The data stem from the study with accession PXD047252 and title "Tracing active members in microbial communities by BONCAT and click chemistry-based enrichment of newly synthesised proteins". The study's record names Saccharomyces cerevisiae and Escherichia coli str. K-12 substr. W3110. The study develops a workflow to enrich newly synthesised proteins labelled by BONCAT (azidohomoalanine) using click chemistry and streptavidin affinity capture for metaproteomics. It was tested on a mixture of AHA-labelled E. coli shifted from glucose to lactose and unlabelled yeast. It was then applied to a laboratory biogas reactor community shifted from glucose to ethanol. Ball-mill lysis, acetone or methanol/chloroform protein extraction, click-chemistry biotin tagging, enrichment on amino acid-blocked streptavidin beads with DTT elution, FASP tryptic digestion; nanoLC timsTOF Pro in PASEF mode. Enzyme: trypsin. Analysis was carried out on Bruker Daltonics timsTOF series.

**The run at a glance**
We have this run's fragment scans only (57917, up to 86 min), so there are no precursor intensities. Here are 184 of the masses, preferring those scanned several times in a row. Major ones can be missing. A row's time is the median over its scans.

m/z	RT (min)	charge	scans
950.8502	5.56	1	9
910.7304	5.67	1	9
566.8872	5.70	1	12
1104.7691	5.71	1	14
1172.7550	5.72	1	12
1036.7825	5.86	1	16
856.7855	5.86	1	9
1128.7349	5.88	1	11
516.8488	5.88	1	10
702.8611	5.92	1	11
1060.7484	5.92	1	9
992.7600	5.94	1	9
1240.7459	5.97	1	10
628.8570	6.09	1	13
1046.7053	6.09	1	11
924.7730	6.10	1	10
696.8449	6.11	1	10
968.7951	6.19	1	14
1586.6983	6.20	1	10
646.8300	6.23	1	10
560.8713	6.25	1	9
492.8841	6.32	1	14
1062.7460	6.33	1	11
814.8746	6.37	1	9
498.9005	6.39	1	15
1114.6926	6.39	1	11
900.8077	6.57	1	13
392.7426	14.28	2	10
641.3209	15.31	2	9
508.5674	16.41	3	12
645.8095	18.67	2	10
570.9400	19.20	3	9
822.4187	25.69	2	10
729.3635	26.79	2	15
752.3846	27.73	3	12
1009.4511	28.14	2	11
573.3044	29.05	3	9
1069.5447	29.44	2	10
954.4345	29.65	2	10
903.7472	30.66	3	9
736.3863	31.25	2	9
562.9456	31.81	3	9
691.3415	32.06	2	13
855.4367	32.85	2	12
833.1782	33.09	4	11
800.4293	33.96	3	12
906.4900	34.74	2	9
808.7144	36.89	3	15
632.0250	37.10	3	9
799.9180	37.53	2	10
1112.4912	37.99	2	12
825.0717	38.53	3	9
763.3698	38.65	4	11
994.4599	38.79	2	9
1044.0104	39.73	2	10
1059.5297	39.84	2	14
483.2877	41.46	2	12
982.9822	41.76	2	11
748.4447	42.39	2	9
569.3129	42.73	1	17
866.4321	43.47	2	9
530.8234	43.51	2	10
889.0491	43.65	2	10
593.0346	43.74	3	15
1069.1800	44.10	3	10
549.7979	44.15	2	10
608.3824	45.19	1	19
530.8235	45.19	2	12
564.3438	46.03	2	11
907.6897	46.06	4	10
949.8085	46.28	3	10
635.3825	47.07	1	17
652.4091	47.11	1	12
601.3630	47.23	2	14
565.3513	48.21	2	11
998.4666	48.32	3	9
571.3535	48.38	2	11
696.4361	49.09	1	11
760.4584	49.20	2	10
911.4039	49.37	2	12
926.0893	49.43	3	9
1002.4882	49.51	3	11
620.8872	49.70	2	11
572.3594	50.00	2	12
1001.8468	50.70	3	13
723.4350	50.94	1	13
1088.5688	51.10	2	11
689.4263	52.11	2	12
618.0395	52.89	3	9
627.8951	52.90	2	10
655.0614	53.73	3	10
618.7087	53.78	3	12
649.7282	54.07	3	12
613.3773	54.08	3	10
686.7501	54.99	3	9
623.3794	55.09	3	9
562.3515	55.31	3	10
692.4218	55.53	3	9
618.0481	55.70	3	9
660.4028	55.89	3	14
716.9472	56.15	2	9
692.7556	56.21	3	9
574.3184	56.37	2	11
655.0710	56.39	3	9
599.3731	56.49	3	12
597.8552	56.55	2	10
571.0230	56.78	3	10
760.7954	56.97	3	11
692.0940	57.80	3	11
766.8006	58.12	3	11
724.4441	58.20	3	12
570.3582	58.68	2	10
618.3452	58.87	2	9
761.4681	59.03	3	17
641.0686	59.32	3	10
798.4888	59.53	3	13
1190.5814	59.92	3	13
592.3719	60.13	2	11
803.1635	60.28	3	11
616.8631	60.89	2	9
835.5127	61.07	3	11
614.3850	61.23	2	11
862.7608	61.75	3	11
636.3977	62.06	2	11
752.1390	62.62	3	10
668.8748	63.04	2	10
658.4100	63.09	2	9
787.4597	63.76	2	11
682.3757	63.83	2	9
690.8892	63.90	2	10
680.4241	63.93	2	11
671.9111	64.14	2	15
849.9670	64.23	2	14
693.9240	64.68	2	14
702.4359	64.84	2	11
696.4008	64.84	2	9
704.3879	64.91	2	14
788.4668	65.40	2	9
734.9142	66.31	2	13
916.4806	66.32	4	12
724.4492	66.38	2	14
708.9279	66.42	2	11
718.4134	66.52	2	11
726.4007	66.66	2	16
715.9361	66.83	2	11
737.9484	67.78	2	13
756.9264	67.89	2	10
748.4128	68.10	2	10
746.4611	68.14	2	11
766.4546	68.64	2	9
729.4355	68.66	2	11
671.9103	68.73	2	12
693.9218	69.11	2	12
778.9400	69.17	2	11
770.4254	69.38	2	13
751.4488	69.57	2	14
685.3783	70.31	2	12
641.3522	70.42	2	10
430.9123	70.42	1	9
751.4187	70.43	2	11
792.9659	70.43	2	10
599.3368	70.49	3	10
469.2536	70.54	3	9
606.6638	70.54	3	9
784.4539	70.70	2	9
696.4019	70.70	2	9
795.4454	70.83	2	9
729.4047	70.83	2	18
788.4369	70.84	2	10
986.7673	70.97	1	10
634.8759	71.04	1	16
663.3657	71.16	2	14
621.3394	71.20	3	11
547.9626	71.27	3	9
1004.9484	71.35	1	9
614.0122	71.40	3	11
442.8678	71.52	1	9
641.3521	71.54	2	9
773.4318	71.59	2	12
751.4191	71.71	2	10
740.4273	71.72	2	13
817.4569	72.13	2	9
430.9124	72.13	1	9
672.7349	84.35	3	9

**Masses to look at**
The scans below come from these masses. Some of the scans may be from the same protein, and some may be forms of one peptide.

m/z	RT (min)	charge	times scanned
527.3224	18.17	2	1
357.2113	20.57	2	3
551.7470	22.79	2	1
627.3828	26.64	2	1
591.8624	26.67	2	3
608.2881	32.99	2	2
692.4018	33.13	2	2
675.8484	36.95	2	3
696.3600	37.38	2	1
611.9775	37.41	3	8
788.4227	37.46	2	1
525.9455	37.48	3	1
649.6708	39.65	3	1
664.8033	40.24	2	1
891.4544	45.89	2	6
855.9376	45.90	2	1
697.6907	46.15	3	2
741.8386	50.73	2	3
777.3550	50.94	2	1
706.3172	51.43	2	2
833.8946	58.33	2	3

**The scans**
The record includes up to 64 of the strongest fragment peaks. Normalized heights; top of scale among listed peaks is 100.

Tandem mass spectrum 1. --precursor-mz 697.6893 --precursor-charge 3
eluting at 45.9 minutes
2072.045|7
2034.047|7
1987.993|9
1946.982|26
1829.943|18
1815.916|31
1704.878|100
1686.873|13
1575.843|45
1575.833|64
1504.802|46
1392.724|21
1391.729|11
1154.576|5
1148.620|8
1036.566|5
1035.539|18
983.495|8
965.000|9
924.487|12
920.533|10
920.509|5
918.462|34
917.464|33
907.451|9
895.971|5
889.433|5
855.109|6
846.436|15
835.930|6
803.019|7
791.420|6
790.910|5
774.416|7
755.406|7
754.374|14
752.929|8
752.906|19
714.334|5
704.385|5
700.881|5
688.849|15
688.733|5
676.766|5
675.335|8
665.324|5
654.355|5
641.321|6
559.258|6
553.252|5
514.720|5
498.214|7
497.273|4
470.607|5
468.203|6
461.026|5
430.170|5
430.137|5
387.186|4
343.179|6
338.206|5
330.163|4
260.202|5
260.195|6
Peptide: GSLEEALNELDLDREFLK - 99%
Source protein: Glutamine synthetase (glnA, P0A9C7)
Explained peaks: 260.195 [y2]; 330.163 [internal SLE]; 387.186 [b4]; 498.214 [b5-H2O]; 752.906 [y12++]; 907.451 [b16-H2O++]; 917.464 [y15++]; 920.509 [y7]; 965.000 [y16-H2O++]; 1035.539 [y8]; 1148.620 [y9]; 1391.729 [y11]; 1504.802 [y12]; 1575.833 [y13]; 1686.873 [y14-H2O]; 1704.878 [y14]; 1815.916 [y15-H2O]; 1946.982 [y16]; 2034.047 [y17]

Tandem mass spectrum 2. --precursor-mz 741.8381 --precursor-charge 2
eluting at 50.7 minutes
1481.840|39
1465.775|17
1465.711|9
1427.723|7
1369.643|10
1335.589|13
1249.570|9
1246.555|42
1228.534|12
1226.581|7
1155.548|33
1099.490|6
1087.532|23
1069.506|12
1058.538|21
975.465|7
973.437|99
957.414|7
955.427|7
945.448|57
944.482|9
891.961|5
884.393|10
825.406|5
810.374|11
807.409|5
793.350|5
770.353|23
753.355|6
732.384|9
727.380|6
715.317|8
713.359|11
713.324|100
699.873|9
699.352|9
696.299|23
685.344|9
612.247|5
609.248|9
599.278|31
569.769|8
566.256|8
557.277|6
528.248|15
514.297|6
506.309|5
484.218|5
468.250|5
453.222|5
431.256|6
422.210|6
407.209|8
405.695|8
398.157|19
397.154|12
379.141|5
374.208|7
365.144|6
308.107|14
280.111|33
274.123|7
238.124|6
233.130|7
Peptide: FPDPAANPYLC[+57.0215]FA - 99%
Source protein: Glutamine synthetase (glnA, P0A9C7)
Explained peaks: 274.123 [internal LC[+57.0215]]; 280.111 [internal C[+57.0215]F-CO]; 308.107 [internal C[+57.0215]F]; 374.208 [internal PYL]; 379.141 [y3-H2O]; 397.154 [y3]; 528.248 [b5]; 566.256 [internal PDPAAN]; 599.278 [b6]; 696.299 [b7-NH3]; 713.324 [b7]; 770.353 [y6]; 793.350 [b8-NH3]; 810.374 [b8]; 884.393 [y7]; 945.448 [a9]; 955.427 [y8]; 973.437 [b9]; 1069.506 [b10-NH3]; 1228.534 [b11-H2O]; 1246.555 [b11]; 1335.589 [y12]

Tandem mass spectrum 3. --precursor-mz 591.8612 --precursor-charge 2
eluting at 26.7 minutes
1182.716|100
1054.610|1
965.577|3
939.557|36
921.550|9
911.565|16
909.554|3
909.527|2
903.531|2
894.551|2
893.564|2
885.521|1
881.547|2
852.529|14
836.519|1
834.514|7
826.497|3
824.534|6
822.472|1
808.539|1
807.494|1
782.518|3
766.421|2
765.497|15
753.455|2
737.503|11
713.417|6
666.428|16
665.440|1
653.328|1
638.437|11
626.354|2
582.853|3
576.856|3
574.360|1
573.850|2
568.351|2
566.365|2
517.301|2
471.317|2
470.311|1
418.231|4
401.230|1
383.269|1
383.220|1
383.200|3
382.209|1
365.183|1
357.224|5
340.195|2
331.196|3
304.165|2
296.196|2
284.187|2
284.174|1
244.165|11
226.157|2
Peptide: SIRIPVVSSPK - 99%
Source protein: Glutamine synthetase (glnA, P0A9C7)
Explained peaks: 244.165 [y2]; 284.187 [b5++]; 296.196 [internal PVV]; 331.196 [y3]; 340.195 [b3-NH3]; 357.224 [b3]; 418.231 [y4]; 470.311 [b4]; 517.301 [y5]; 582.853 [parent-H2O++]; 638.437 [a6]; 666.428 [b6]; 713.417 [y7]; 737.503 [a7]; 765.497 [b7]; 824.534 [a8]; 826.497 [y8]; 834.514 [b8-H2O]; 852.529 [b8]; 911.565 [a9]; 921.550 [b9-H2O]; 939.557 [b9]; 965.577 [y9-NH3]; 1182.716 [parent]

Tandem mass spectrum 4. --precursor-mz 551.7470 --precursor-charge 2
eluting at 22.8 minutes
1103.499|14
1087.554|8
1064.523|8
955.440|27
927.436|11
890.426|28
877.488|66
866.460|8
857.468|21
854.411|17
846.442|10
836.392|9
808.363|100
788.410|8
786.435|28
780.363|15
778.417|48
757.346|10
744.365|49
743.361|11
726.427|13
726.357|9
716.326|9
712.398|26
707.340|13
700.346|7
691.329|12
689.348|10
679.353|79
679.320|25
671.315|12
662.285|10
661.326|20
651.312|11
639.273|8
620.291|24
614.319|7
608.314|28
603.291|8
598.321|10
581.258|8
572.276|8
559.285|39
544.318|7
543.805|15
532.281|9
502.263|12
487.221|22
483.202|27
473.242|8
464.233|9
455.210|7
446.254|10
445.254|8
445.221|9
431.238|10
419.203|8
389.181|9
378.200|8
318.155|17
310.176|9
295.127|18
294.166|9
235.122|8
Peptide: M[+15.9949]TPHPVEFE - 99%
Source protein: Glutamine synthetase (glnA, P0A9C7)
Explained peaks: 295.127 [y2]; 419.203 [b4-CH4SO]; 431.238 [internal PHPV]; 483.202 [b4]; 620.291 [y5]; 679.320 [b6]; 744.365 [b7-CH4SO]; 757.346 [y6]; 780.363 [a7]; 808.363 [b7]; 836.392 [y7-H2O]; 854.411 [y7]; 927.436 [a8]; 955.440 [b8]

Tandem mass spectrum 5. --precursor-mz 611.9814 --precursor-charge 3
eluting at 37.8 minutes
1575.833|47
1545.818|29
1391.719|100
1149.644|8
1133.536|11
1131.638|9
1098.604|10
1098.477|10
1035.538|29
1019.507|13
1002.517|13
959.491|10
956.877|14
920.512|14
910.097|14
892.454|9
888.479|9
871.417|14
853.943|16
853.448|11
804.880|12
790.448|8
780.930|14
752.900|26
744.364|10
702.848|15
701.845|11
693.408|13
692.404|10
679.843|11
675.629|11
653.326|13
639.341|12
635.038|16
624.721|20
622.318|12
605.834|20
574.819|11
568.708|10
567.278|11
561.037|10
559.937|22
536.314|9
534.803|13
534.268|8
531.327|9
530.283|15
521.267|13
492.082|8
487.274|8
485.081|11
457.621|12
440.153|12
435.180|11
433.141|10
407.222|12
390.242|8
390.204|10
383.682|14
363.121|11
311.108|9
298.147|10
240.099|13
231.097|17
Against scan 1, this peptide measures about 257.12 Da lighter. Recurring here: scan 1's y7, y8, y11, y12++ and y13.
Peptide: EEALNELDLDREFLK - 99%
Source protein: Glutamine synthetase (glnA, P0A9C7)
Explained peaks: 231.097 [a2]; 390.204 [internal EFL]; 390.242 [y3-NH3]; 536.314 [y4]; 574.819 [y9++]; 639.341 [y10++]; 692.404 [y5]; 752.900 [y12++]; 920.512 [y7]; 1035.538 [y8]; 1391.719 [y11]; 1575.833 [y13]

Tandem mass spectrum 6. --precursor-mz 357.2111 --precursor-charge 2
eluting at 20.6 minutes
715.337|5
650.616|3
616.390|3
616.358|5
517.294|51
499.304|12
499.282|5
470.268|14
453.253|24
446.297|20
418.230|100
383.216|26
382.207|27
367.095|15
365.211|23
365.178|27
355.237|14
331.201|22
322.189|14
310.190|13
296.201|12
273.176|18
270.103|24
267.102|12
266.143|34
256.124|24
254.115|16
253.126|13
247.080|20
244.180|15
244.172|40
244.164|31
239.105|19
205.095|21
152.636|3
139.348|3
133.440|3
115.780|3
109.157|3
Against scan 3, the neutral mass is about 469.30 Da lighter. Recurring here: that scan's y2, y3, y4 and y5. Moved by the same mass: scan 3's b7 to 296.201 (b3 here), b9 to 470.268 (b5 here).
Peptide: PVVSSPK - 98%
Source protein: Glutamine synthetase (glnA, P0A9C7)
Explained peaks: 244.164 [y2]; 296.201 [b3]; 331.201 [y3]; 418.230 [y4]; 470.268 [b5]; 499.282 [y5-H2O]; 517.294 [y5]; 616.358 [y6]

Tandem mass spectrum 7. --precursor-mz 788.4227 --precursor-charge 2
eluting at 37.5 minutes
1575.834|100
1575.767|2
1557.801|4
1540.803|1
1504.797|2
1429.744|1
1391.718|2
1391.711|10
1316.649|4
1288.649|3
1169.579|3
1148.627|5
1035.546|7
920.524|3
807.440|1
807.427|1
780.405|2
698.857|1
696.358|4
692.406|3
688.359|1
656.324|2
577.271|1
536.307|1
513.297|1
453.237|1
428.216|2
Compared with scan 5, this peptide measures about 258.09 Da lighter. Recurring here: scan 5's y4, y5, y7, y8 and y11.
Peptide: ALNELDLDREFLK - 99%
Source protein: Glutamine synthetase (glnA, P0A9C7)
Explained peaks: 428.216 [b4]; 536.307 [y4]; 656.324 [b6]; 692.406 [y5]; 696.358 [y11++]; 807.440 [y6]; 920.524 [y7]; 1035.546 [y8]; 1148.627 [y9]; 1169.579 [b10]; 1288.649 [a11]; 1316.649 [b11]; 1391.718 [y11]; 1429.744 [b12]; 1504.797 [y12]; 1575.834 [parent]

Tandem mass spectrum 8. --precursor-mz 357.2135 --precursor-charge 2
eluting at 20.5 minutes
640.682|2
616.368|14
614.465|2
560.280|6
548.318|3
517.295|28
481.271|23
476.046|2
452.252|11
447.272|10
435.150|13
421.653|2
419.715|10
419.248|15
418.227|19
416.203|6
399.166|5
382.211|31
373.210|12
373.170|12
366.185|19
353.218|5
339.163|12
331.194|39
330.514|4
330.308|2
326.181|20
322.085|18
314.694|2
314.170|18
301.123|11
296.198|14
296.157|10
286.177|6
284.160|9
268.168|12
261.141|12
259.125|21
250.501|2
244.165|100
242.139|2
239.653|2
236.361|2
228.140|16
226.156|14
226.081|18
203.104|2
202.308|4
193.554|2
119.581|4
The same precursor as scan 6 and at about the same time. Recurring here: that scan's b3, y2, y3, y4, y5 and y6.
Peptide: PVVSSPK - 98%
Source protein: Glutamine synthetase (glnA, P0A9C7)
Explained peaks: 226.156 [y2-H2O]; 244.165 [y2]; 286.177 [internal VVS]; 296.198 [b3]; 314.170 [y3-NH3]; 331.194 [y3]; 418.227 [y4]; 452.252 [b5-H2O]; 517.295 [y5]; 616.368 [y6]

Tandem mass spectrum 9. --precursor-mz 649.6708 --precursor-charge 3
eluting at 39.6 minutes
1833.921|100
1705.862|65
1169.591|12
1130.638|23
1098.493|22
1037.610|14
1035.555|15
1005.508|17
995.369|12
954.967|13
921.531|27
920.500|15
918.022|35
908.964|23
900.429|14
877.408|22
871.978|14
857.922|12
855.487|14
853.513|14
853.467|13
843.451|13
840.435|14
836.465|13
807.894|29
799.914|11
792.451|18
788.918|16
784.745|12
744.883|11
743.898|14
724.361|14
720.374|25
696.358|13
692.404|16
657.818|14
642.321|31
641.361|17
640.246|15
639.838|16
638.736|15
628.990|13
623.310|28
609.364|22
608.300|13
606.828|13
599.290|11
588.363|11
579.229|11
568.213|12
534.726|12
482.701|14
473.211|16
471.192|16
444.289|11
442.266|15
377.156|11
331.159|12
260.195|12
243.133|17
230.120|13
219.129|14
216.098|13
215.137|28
Against scan 1, the neutral mass is about 144.06 Da lighter. Shared peaks include that scan's y2 and y8. Moved by the same mass: scan 1's b4 to 243.133 (b2 here).
Peptide: LEEALNELDLDREFLK - 70%
Source protein: Glutamine synthetase (glnA, P0A9C7), if the peptide is right
Explained peaks: 215.137 [a2]; 243.133 [b2]; 260.195 [y2]; 692.404 [y5]; 696.358 [y11++]; 743.898 [y12-H2O++]; 908.964 [y15-NH3++]; 1035.555 [y8]; 1130.638 [y9-H2O]; 1833.921 [y15]

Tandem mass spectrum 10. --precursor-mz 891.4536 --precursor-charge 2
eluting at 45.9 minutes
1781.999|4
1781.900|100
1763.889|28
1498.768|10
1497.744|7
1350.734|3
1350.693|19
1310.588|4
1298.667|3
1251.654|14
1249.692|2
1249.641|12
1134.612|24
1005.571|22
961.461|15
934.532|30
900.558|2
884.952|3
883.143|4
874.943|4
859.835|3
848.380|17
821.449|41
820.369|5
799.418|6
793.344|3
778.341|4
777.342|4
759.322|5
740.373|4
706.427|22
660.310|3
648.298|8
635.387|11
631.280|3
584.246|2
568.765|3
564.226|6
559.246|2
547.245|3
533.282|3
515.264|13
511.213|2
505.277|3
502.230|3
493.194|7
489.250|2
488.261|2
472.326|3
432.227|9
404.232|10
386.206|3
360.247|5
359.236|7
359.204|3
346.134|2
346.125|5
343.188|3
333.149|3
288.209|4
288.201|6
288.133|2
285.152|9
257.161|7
Peptide: AGGVFTDEAIDAYIALR - 99%
Source protein: Glutamine synthetase (glnA, P0A9C7)
Explained peaks: 257.161 [a4]; 285.152 [b4]; 288.201 [y2]; 346.125 [internal TDE]; 359.236 [y3]; 404.232 [a5]; 432.227 [b5]; 472.326 [y4]; 493.194 [internal FTDE]; 515.264 [b6-H2O]; 635.387 [y5]; 648.298 [b7]; 706.427 [y6]; 740.373 [y13-H2O++]; 759.322 [b8-H2O]; 777.342 [b8]; 821.449 [y7]; 848.380 [b9]; 934.532 [y8]; 961.461 [b10]; 1005.571 [y9]; 1134.612 [y10]; 1249.641 [y11]; 1310.588 [b13]; 1350.693 [y12]; 1497.744 [y13]; 1781.900 [parent]

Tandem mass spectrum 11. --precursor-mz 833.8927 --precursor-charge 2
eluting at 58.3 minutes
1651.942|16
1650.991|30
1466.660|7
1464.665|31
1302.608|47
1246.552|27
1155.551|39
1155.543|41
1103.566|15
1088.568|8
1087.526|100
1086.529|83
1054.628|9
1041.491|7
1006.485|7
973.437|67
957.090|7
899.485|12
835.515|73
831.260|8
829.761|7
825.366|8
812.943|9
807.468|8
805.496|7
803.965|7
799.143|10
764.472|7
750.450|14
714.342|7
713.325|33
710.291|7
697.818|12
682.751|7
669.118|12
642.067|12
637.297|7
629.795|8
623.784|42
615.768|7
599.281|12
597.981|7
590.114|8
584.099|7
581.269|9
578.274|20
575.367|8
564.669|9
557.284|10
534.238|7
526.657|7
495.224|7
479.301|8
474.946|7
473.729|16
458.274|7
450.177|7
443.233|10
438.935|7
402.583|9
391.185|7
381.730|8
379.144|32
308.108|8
Compared with scan 2, the neutral mass is about 184.11 Da heavier. Shared peaks include scan 2's b6, b7, b9 and b11. Shifted by that mass: scan 2's y3 to 581.269 (y5 here).
Peptide: FPDPAANPYLC[+57.0215]FAAL - 75%
Source protein: Glutamine synthetase (glnA, P0A9C7), if the peptide is right
Explained peaks: 379.144 [internal C[+57.0215]FA]; 450.177 [internal C[+57.0215]FAA]; 534.238 [internal PYLC[+57.0215]]; 581.269 [y5]; 599.281 [b6]; 713.325 [b7]; 973.437 [b9]; 1086.529 [b10]; 1087.526 [b10 isotope]; 1246.552 [b11]; 1464.665 [b13]

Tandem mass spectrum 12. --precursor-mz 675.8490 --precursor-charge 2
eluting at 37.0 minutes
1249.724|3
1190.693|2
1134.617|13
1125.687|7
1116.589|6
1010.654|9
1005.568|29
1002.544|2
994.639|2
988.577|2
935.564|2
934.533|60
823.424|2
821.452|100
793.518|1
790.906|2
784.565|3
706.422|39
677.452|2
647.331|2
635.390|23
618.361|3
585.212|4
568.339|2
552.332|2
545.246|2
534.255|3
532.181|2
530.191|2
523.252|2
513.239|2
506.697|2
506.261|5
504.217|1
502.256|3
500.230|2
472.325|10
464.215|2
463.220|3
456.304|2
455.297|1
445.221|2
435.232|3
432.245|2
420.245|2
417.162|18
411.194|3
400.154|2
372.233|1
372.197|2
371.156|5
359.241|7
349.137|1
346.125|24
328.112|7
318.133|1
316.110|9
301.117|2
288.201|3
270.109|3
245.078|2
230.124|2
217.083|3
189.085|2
Compared with scan 10, the neutral mass is about 431.21 Da lighter. Recurring here: scan 10's y3, y4, y5, y6, y7, y8, y9 and y10. Moved by the same mass: scan 10's b7 to 217.083 (b2 here), b8 to 346.125 (b3 here), b9 to 417.162 (b4 here).
Peptide: TDEAIDAYIALR - 99%
Source protein: Glutamine synthetase (glnA, P0A9C7)
Explained peaks: 189.085 [a2]; 217.083 [b2]; 245.078 [internal DE]; 288.201 [y2]; 318.133 [a3]; 328.112 [b3-H2O]; 346.125 [b3]; 359.241 [y3]; 417.162 [b4]; 455.297 [y4-NH3]; 463.220 [internal IDAY]; 472.325 [y4]; 618.361 [y5-NH3]; 635.390 [y5]; 706.422 [y6]; 821.452 [y7]; 934.533 [y8]; 1005.568 [y9]; 1116.589 [y10-H2O]; 1134.617 [y10]

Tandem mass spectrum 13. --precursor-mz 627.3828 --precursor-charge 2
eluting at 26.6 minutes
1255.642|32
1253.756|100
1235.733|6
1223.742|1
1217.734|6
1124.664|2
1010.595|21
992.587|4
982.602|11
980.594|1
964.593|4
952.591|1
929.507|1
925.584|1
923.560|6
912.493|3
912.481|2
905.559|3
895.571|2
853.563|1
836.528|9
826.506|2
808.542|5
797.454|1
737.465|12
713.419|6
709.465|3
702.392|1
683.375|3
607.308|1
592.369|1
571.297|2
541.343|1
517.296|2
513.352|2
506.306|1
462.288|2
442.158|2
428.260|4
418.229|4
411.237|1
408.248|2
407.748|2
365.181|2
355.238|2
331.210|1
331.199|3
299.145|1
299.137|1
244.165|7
Compared with scan 3, the neutral mass is about 71.04 Da heavier. Recurring here: that scan's y2, y3, y4, y5, y7 and y8. Shifted by that mass: scan 3's b3 to 428.260 (b4 here), b4 to 541.343 (b5 here), b6 to 737.465 (b7 here), b7 to 836.528 (b8 here), b8 to 923.560 (b9 here).
Peptide: ASIRIPVVSSPK - 99%
Source protein: Glutamine synthetase (glnA, P0A9C7)
Explained peaks: 244.165 [y2]; 331.199 [y3]; 411.237 [b4-NH3]; 418.229 [y4]; 428.260 [b4]; 462.288 [b9++]; 513.352 [a5]; 517.296 [y5]; 541.343 [b5]; 709.465 [a7]; 713.419 [y7]; 737.465 [b7]; 808.542 [a8]; 826.506 [y8]; 836.528 [b8]; 895.571 [a9]; 905.559 [b9-H2O]; 923.560 [b9]; 964.593 [y9-H2O]; 982.602 [y9]; 992.587 [b10-H2O]; 1010.595 [b10]; 1253.756 [parent]

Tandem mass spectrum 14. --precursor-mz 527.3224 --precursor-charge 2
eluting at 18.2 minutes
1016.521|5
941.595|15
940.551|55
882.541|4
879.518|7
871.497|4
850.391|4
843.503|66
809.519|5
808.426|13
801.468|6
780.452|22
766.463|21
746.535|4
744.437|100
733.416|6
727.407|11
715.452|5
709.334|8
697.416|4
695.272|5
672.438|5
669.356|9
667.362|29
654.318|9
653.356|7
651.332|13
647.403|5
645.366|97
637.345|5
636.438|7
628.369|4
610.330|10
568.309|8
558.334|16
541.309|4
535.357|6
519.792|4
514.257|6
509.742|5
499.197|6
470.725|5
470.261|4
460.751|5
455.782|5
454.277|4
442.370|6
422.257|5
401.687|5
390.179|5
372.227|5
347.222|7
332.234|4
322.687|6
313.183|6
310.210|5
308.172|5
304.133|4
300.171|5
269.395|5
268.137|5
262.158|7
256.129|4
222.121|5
Peptide: IPVVSSPKAR - 99%
Source protein: Glutamine synthetase (glnA, P0A9C7)
Explained peaks: 310.210 [b3]; 313.183 [internal SPK]; 422.257 [y8++]; 454.277 [y4-NH3]; 470.261 [internal PVVSS]; 541.309 [y5-NH3]; 558.334 [y5]; 645.366 [y6]; 727.407 [y7-NH3]; 744.437 [y7]; 843.503 [y8]; 879.518 [b9]; 940.551 [y9]

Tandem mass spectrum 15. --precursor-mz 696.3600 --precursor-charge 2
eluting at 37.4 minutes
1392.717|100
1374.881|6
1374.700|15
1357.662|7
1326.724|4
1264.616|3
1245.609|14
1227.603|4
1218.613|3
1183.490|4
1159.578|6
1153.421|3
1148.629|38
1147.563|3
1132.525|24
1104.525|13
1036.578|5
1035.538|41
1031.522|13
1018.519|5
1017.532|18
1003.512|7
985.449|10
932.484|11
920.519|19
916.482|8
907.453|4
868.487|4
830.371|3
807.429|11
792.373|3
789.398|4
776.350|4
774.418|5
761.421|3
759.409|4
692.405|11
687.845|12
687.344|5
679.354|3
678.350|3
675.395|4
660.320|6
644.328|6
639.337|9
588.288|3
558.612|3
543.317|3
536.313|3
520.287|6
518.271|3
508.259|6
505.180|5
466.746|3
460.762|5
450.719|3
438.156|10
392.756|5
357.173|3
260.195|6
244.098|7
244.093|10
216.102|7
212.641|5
Compared with scan 7, the neutral mass is about 184.13 Da lighter. Recurring here: scan 7's y4, y5, y6, y7, y8 and y9. Moved by the same mass: that scan's b4 to 244.093 (b2 here), b10 to 985.449 (b8 here), b11 to 1132.525 (b9 here), b12 to 1245.609 (b10 here).
Peptide: NELDLDREFLK - 99%
Source protein: Glutamine synthetase (glnA, P0A9C7)
Explained peaks: 216.102 [a2]; 244.093 [b2]; 260.195 [y2]; 357.173 [b3]; 460.762 [y7++]; 518.271 [y8++]; 536.313 [y4]; 639.337 [y10++]; 687.344 [parent-H2O++]; 687.845 [parent-NH3++]; 692.405 [y5]; 807.429 [y6]; 920.519 [y7]; 985.449 [b8]; 1017.532 [y8-H2O]; 1018.519 [y8-NH3]; 1035.538 [y8]; 1104.525 [a9]; 1132.525 [b9]; 1148.629 [y9]; 1227.603 [b10-H2O]; 1245.609 [b10]

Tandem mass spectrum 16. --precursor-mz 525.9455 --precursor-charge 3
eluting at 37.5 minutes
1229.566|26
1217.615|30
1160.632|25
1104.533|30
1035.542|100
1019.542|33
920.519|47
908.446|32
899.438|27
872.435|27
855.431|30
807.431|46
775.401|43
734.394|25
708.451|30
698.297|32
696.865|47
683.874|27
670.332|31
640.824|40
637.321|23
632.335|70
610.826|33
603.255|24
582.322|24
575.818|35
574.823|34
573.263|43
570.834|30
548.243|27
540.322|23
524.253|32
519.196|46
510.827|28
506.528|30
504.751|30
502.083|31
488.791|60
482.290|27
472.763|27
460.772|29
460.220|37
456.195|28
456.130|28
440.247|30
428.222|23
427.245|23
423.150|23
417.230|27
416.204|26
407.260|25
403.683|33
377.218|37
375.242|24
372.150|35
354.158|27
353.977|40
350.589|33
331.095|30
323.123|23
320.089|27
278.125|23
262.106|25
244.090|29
Same neutral mass as scan 7, at another charge and at about the same time. Shared peaks include that scan's b4, y6, y7 and y8.
Peptide: ALNELDLDREFLK - 55%
Source protein: Glutamine synthetase (glnA, P0A9C7), if the peptide is right
Explained peaks: 407.260 [y3]; 428.222 [b4]; 460.772 [y7++]; 574.823 [y9++]; 807.431 [y6]; 920.519 [y7]; 1035.542 [y8]

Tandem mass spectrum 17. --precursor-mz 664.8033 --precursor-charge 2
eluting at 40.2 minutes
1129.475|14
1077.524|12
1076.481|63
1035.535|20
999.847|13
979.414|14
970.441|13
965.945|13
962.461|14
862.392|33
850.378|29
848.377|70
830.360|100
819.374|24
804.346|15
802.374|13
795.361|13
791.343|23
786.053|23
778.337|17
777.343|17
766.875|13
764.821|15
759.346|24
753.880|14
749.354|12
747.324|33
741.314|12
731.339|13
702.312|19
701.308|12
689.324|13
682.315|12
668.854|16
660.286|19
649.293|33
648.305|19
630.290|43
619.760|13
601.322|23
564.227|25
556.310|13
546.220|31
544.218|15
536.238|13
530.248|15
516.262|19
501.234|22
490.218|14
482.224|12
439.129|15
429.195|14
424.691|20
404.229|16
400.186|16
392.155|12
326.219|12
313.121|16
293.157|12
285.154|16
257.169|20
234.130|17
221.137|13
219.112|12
Compared with scan 10, the neutral mass is about 453.30 Da lighter. Recurring here: that scan's b4, b7, b8 and b9.
Peptide: AGGVFTDEAIDAY - 70%
Source protein: Glutamine synthetase (glnA, P0A9C7), if the peptide is right
Explained peaks: 285.154 [b4]; 429.195 [internal DEAI]; 630.290 [b7-H2O]; 648.305 [b7]; 759.346 [b8-H2O]; 777.343 [b8]; 778.337 [y7-H2O]; 830.360 [b9-H2O]; 848.377 [b9]; 1076.481 [b11]

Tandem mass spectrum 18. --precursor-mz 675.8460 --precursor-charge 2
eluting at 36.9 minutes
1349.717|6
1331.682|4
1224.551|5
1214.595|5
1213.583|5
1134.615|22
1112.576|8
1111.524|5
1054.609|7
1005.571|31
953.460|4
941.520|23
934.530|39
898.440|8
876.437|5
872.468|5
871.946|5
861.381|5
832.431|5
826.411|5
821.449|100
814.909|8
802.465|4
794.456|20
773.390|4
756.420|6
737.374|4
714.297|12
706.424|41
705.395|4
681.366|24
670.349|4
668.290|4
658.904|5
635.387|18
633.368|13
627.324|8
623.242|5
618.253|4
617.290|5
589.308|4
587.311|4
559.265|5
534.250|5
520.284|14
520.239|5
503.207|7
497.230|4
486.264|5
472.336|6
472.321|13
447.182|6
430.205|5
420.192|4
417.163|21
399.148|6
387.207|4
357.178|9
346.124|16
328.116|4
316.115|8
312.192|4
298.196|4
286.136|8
Same precursor as scan 12 and at about the same time. Recurring here: scan 12's b4, y4, y5, y6, y7, y8, y9 and y10.
Peptide: TDEAIDAYIALR - 99%
Source protein: Glutamine synthetase (glnA, P0A9C7)
Explained peaks: 316.115 [internal DEA]; 328.116 [b3-H2O]; 346.124 [b3]; 399.148 [b4-H2O]; 417.163 [b4]; 472.321 [y4]; 635.387 [y5]; 706.424 [y6]; 821.449 [y7]; 934.530 [y8]; 1005.571 [y9]; 1134.615 [y10]

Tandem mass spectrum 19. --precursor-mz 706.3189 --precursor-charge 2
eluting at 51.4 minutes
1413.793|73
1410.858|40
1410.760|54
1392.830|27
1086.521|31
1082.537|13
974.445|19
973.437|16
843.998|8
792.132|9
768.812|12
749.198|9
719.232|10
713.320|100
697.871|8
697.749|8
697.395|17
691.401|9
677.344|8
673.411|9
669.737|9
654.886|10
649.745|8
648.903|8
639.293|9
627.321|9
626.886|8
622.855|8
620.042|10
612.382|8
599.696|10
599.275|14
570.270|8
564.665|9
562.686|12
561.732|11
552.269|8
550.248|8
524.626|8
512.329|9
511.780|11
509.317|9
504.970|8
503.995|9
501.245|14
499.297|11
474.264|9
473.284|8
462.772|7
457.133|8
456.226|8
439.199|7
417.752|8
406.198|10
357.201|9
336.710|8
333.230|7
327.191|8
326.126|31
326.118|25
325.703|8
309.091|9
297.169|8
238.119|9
Against scan 2, the neutral mass is about 71.04 Da lighter. The peaks in common include that scan's b6, b7 and b9. Moved by the same mass: that scan's y3 to 326.118 (y2 here).
Peptide: FPDPAANPYLC[+57.0215]F - 70%
Source protein: Glutamine synthetase (glnA, P0A9C7), if the peptide is right
Explained peaks: 326.118 [y2]; 439.199 [y3]; 599.275 [b6]; 713.320 [b7]; 973.437 [b9]; 974.445 [b9 isotope]; 1086.521 [b10]

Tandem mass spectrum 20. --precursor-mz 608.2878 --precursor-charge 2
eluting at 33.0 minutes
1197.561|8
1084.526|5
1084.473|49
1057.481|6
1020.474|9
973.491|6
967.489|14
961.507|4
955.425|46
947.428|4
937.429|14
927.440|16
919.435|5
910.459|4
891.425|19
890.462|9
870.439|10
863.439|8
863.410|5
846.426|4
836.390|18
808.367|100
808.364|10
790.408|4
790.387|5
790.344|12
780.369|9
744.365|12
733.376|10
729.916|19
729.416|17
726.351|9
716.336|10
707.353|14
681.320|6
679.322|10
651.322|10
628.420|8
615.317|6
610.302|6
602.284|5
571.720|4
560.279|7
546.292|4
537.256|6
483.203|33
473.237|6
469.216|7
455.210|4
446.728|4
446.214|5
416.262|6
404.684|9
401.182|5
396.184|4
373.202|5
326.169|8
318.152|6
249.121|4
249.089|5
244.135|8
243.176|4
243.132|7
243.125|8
Against scan 4, the neutral mass is about 113.08 Da heavier. Shared peaks include that scan's b4, b6, b7 and b8. Moved by the same mass: scan 4's y5 to 733.376 (y6 here), y6 to 870.439 (y7 here), y7 to 967.489 (y8 here).
Peptide: M[+15.9949]TPHPVEFEL - 99%
Source protein: Glutamine synthetase (glnA, P0A9C7)
Explained peaks: 243.132 [y2-H2O]; 249.089 [b2]; 318.152 [a3]; 326.169 [internal PVE]; 404.684 [b7++]; 455.210 [a4]; 469.216 [b8-H2O++]; 473.237 [internal PVEF]; 483.203 [b4]; 537.256 [y4]; 560.279 [internal PHPVE]; 602.284 [internal PVEFE]; 679.322 [b6]; 707.353 [internal PHPVEF]; 733.376 [y6]; 744.365 [b7-CH4SO]; 780.369 [a7]; 790.344 [b7-H2O]; 808.367 [b7]; 870.439 [y7]; 927.440 [a8]; 937.429 [b8-H2O]; 955.425 [b8]; 967.489 [y8]; 1020.474 [b9-CH4SO]; 1084.473 [b9]

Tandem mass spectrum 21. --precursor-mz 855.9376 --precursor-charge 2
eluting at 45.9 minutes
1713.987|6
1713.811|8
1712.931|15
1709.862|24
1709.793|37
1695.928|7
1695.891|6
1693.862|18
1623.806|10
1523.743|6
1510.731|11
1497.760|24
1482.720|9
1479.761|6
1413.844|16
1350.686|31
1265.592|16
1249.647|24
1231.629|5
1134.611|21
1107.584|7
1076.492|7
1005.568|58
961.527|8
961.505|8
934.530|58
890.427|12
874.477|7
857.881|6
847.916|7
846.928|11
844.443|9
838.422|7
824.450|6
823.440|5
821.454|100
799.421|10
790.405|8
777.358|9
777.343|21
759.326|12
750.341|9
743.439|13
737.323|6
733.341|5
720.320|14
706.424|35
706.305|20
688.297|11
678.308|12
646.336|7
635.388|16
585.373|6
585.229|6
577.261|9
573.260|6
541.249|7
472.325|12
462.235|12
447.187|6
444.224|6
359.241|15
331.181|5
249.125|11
Compared with scan 10, this peptide measures about 71.03 Da lighter. The peaks in common include scan 10's y6, y7, y8, y9, y10, y11, y12 and y13. Shifted by that mass: that scan's b7 to 577.261 (b6 here), b8 to 706.305 (b7 here), b9 to 777.343 (b8 here), b10 to 890.427 (b9 here).
Peptide: GGVFTDEAIDAYIALR - 99%
Source protein: Glutamine synthetase (glnA, P0A9C7)
Explained peaks: 249.125 [internal FT]; 359.241 [y3]; 444.224 [b5-H2O]; 462.235 [b5]; 472.325 [y4]; 577.261 [b6]; 635.388 [y5]; 678.308 [a7]; 688.297 [b7-H2O]; 706.305 [b7]; 706.424 [y6]; 759.326 [b8-H2O]; 777.343 [b8]; 790.405 [y14-NH3++]; 821.454 [y7]; 846.928 [parent-H2O++]; 890.427 [b9]; 934.530 [y8]; 1005.568 [y9]; 1076.492 [b11]; 1134.611 [y10]; 1231.629 [y11-H2O]; 1249.647 [y11]; 1350.686 [y12]; 1479.761 [y13-H2O]; 1497.760 [y13]

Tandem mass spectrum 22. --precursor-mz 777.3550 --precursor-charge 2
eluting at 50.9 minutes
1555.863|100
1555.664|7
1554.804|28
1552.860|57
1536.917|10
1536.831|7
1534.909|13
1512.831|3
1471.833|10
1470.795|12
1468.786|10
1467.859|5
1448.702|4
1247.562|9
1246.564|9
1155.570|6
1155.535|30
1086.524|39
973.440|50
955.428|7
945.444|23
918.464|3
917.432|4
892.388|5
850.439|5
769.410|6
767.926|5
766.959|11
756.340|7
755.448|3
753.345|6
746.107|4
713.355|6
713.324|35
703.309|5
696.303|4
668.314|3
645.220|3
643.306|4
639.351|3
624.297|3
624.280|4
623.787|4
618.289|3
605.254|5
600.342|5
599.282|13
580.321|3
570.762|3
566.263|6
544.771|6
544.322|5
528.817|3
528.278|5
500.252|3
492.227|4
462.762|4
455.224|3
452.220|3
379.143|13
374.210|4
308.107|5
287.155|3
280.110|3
Compared with scan 2, the neutral mass is about 71.03 Da heavier. The peaks in common include that scan's b6, b7, b9 and b11. Shifted by that mass: scan 2's y7 to 955.428 (y8 here).
Peptide: FPDPAANPYLC[+57.0215]FAA - 75%
Source protein: Glutamine synthetase (glnA, P0A9C7), if the peptide is right
Explained peaks: 374.210 [internal PYL]; 379.143 [internal C[+57.0215]FA]; 492.227 [internal LC[+57.0215]FA]; 599.282 [b6]; 696.303 [b7-NH3]; 713.324 [b7]; 945.444 [a9]; 955.428 [y8]; 973.440 [b9]; 1086.524 [b10]; 1246.564 [b11]; 1247.562 [b11 isotope]

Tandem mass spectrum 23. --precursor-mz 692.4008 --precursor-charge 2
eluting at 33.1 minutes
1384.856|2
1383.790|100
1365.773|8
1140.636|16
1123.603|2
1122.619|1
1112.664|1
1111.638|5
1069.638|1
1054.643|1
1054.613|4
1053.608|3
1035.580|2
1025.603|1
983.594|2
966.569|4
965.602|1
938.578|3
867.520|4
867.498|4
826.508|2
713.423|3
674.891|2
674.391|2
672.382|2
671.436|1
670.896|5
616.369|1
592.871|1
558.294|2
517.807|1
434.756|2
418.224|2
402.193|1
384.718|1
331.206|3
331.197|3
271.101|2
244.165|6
Against scan 13, this peptide measures about 130.04 Da heavier. The peaks in common include that scan's y2, y3, y4, y7 and y8. Moved by the same mass: that scan's b4 to 558.294 (b5 here), b7 to 867.498 (b8 here), b8 to 966.569 (b9 here), b9 to 1053.608 (b10 here), b10 to 1140.636 (b11 here).
Peptide: [+43.0058]-SASIRIPVVSSPK - 85%
Source protein: Glutamine synthetase (glnA, P0A9C7)
Explained peaks: 244.165 [y2]; 271.101 [b3-H2O]; 331.197 [y3]; 384.718 [b7++]; 402.193 [b4]; 418.224 [y4]; 558.294 [b5]; 616.369 [y6]; 713.423 [y7]; 826.508 [y8]; 867.498 [b8]; 938.578 [a9]; 966.569 [b9]; 1025.603 [a10]; 1035.580 [b10-H2O]; 1053.608 [b10]; 1054.613 [b10 isotope]; 1122.619 [b11-H2O]; 1123.603 [b11-NH3]; 1140.636 [b11]; 1383.790 [parent]

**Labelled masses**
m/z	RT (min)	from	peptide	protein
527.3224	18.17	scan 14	IPVVSSPKAR	glnA
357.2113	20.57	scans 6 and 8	PVVSSPK	glnA
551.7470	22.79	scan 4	M[+15.9949]TPHPVEFE	glnA
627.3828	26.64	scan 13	ASIRIPVVSSPK	glnA
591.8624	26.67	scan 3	SIRIPVVSSPK	glnA
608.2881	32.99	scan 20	M[+15.9949]TPHPVEFEL	glnA
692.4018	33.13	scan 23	[+43.0058]-SASIRIPVVSSPK	glnA
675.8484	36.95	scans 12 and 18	TDEAIDAYIALR	glnA
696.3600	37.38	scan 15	NELDLDREFLK	glnA
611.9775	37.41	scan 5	EEALNELDLDREFLK	glnA
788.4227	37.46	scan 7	ALNELDLDREFLK	glnA
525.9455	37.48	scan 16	ALNELDLDREFLK (uncertain)	glnA, if the peptide is right
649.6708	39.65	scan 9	LEEALNELDLDREFLK (uncertain)	glnA, if the peptide is right
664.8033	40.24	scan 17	AGGVFTDEAIDAY (uncertain)	glnA, if the peptide is right
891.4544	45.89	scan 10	AGGVFTDEAIDAYIALR	glnA
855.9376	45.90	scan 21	GGVFTDEAIDAYIALR	glnA
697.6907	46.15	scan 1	GSLEEALNELDLDREFLK	glnA
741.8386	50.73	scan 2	FPDPAANPYLC[+57.0215]FA	glnA
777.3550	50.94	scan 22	FPDPAANPYLC[+57.0215]FAA (uncertain)	glnA, if the peptide is right
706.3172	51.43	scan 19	FPDPAANPYLC[+57.0215]F (uncertain)	glnA, if the peptide is right
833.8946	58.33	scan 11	FPDPAANPYLC[+57.0215]FAAL (uncertain)	glnA, if the peptide is right

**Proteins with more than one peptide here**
- Scans 1, 2, 3, 4, 5, 6, 7, 8, 10, 12, 13, 14, 15, 18, 20, 21 and 23: 15 peptides of Glutamine synthetase (glnA, P0A9C7). These scans cover residues 341-355, 361-373, 413-447 and 456-465 of its 469 residues. Scans 9, 11, 16, 17, 19 and 22 may belong here too.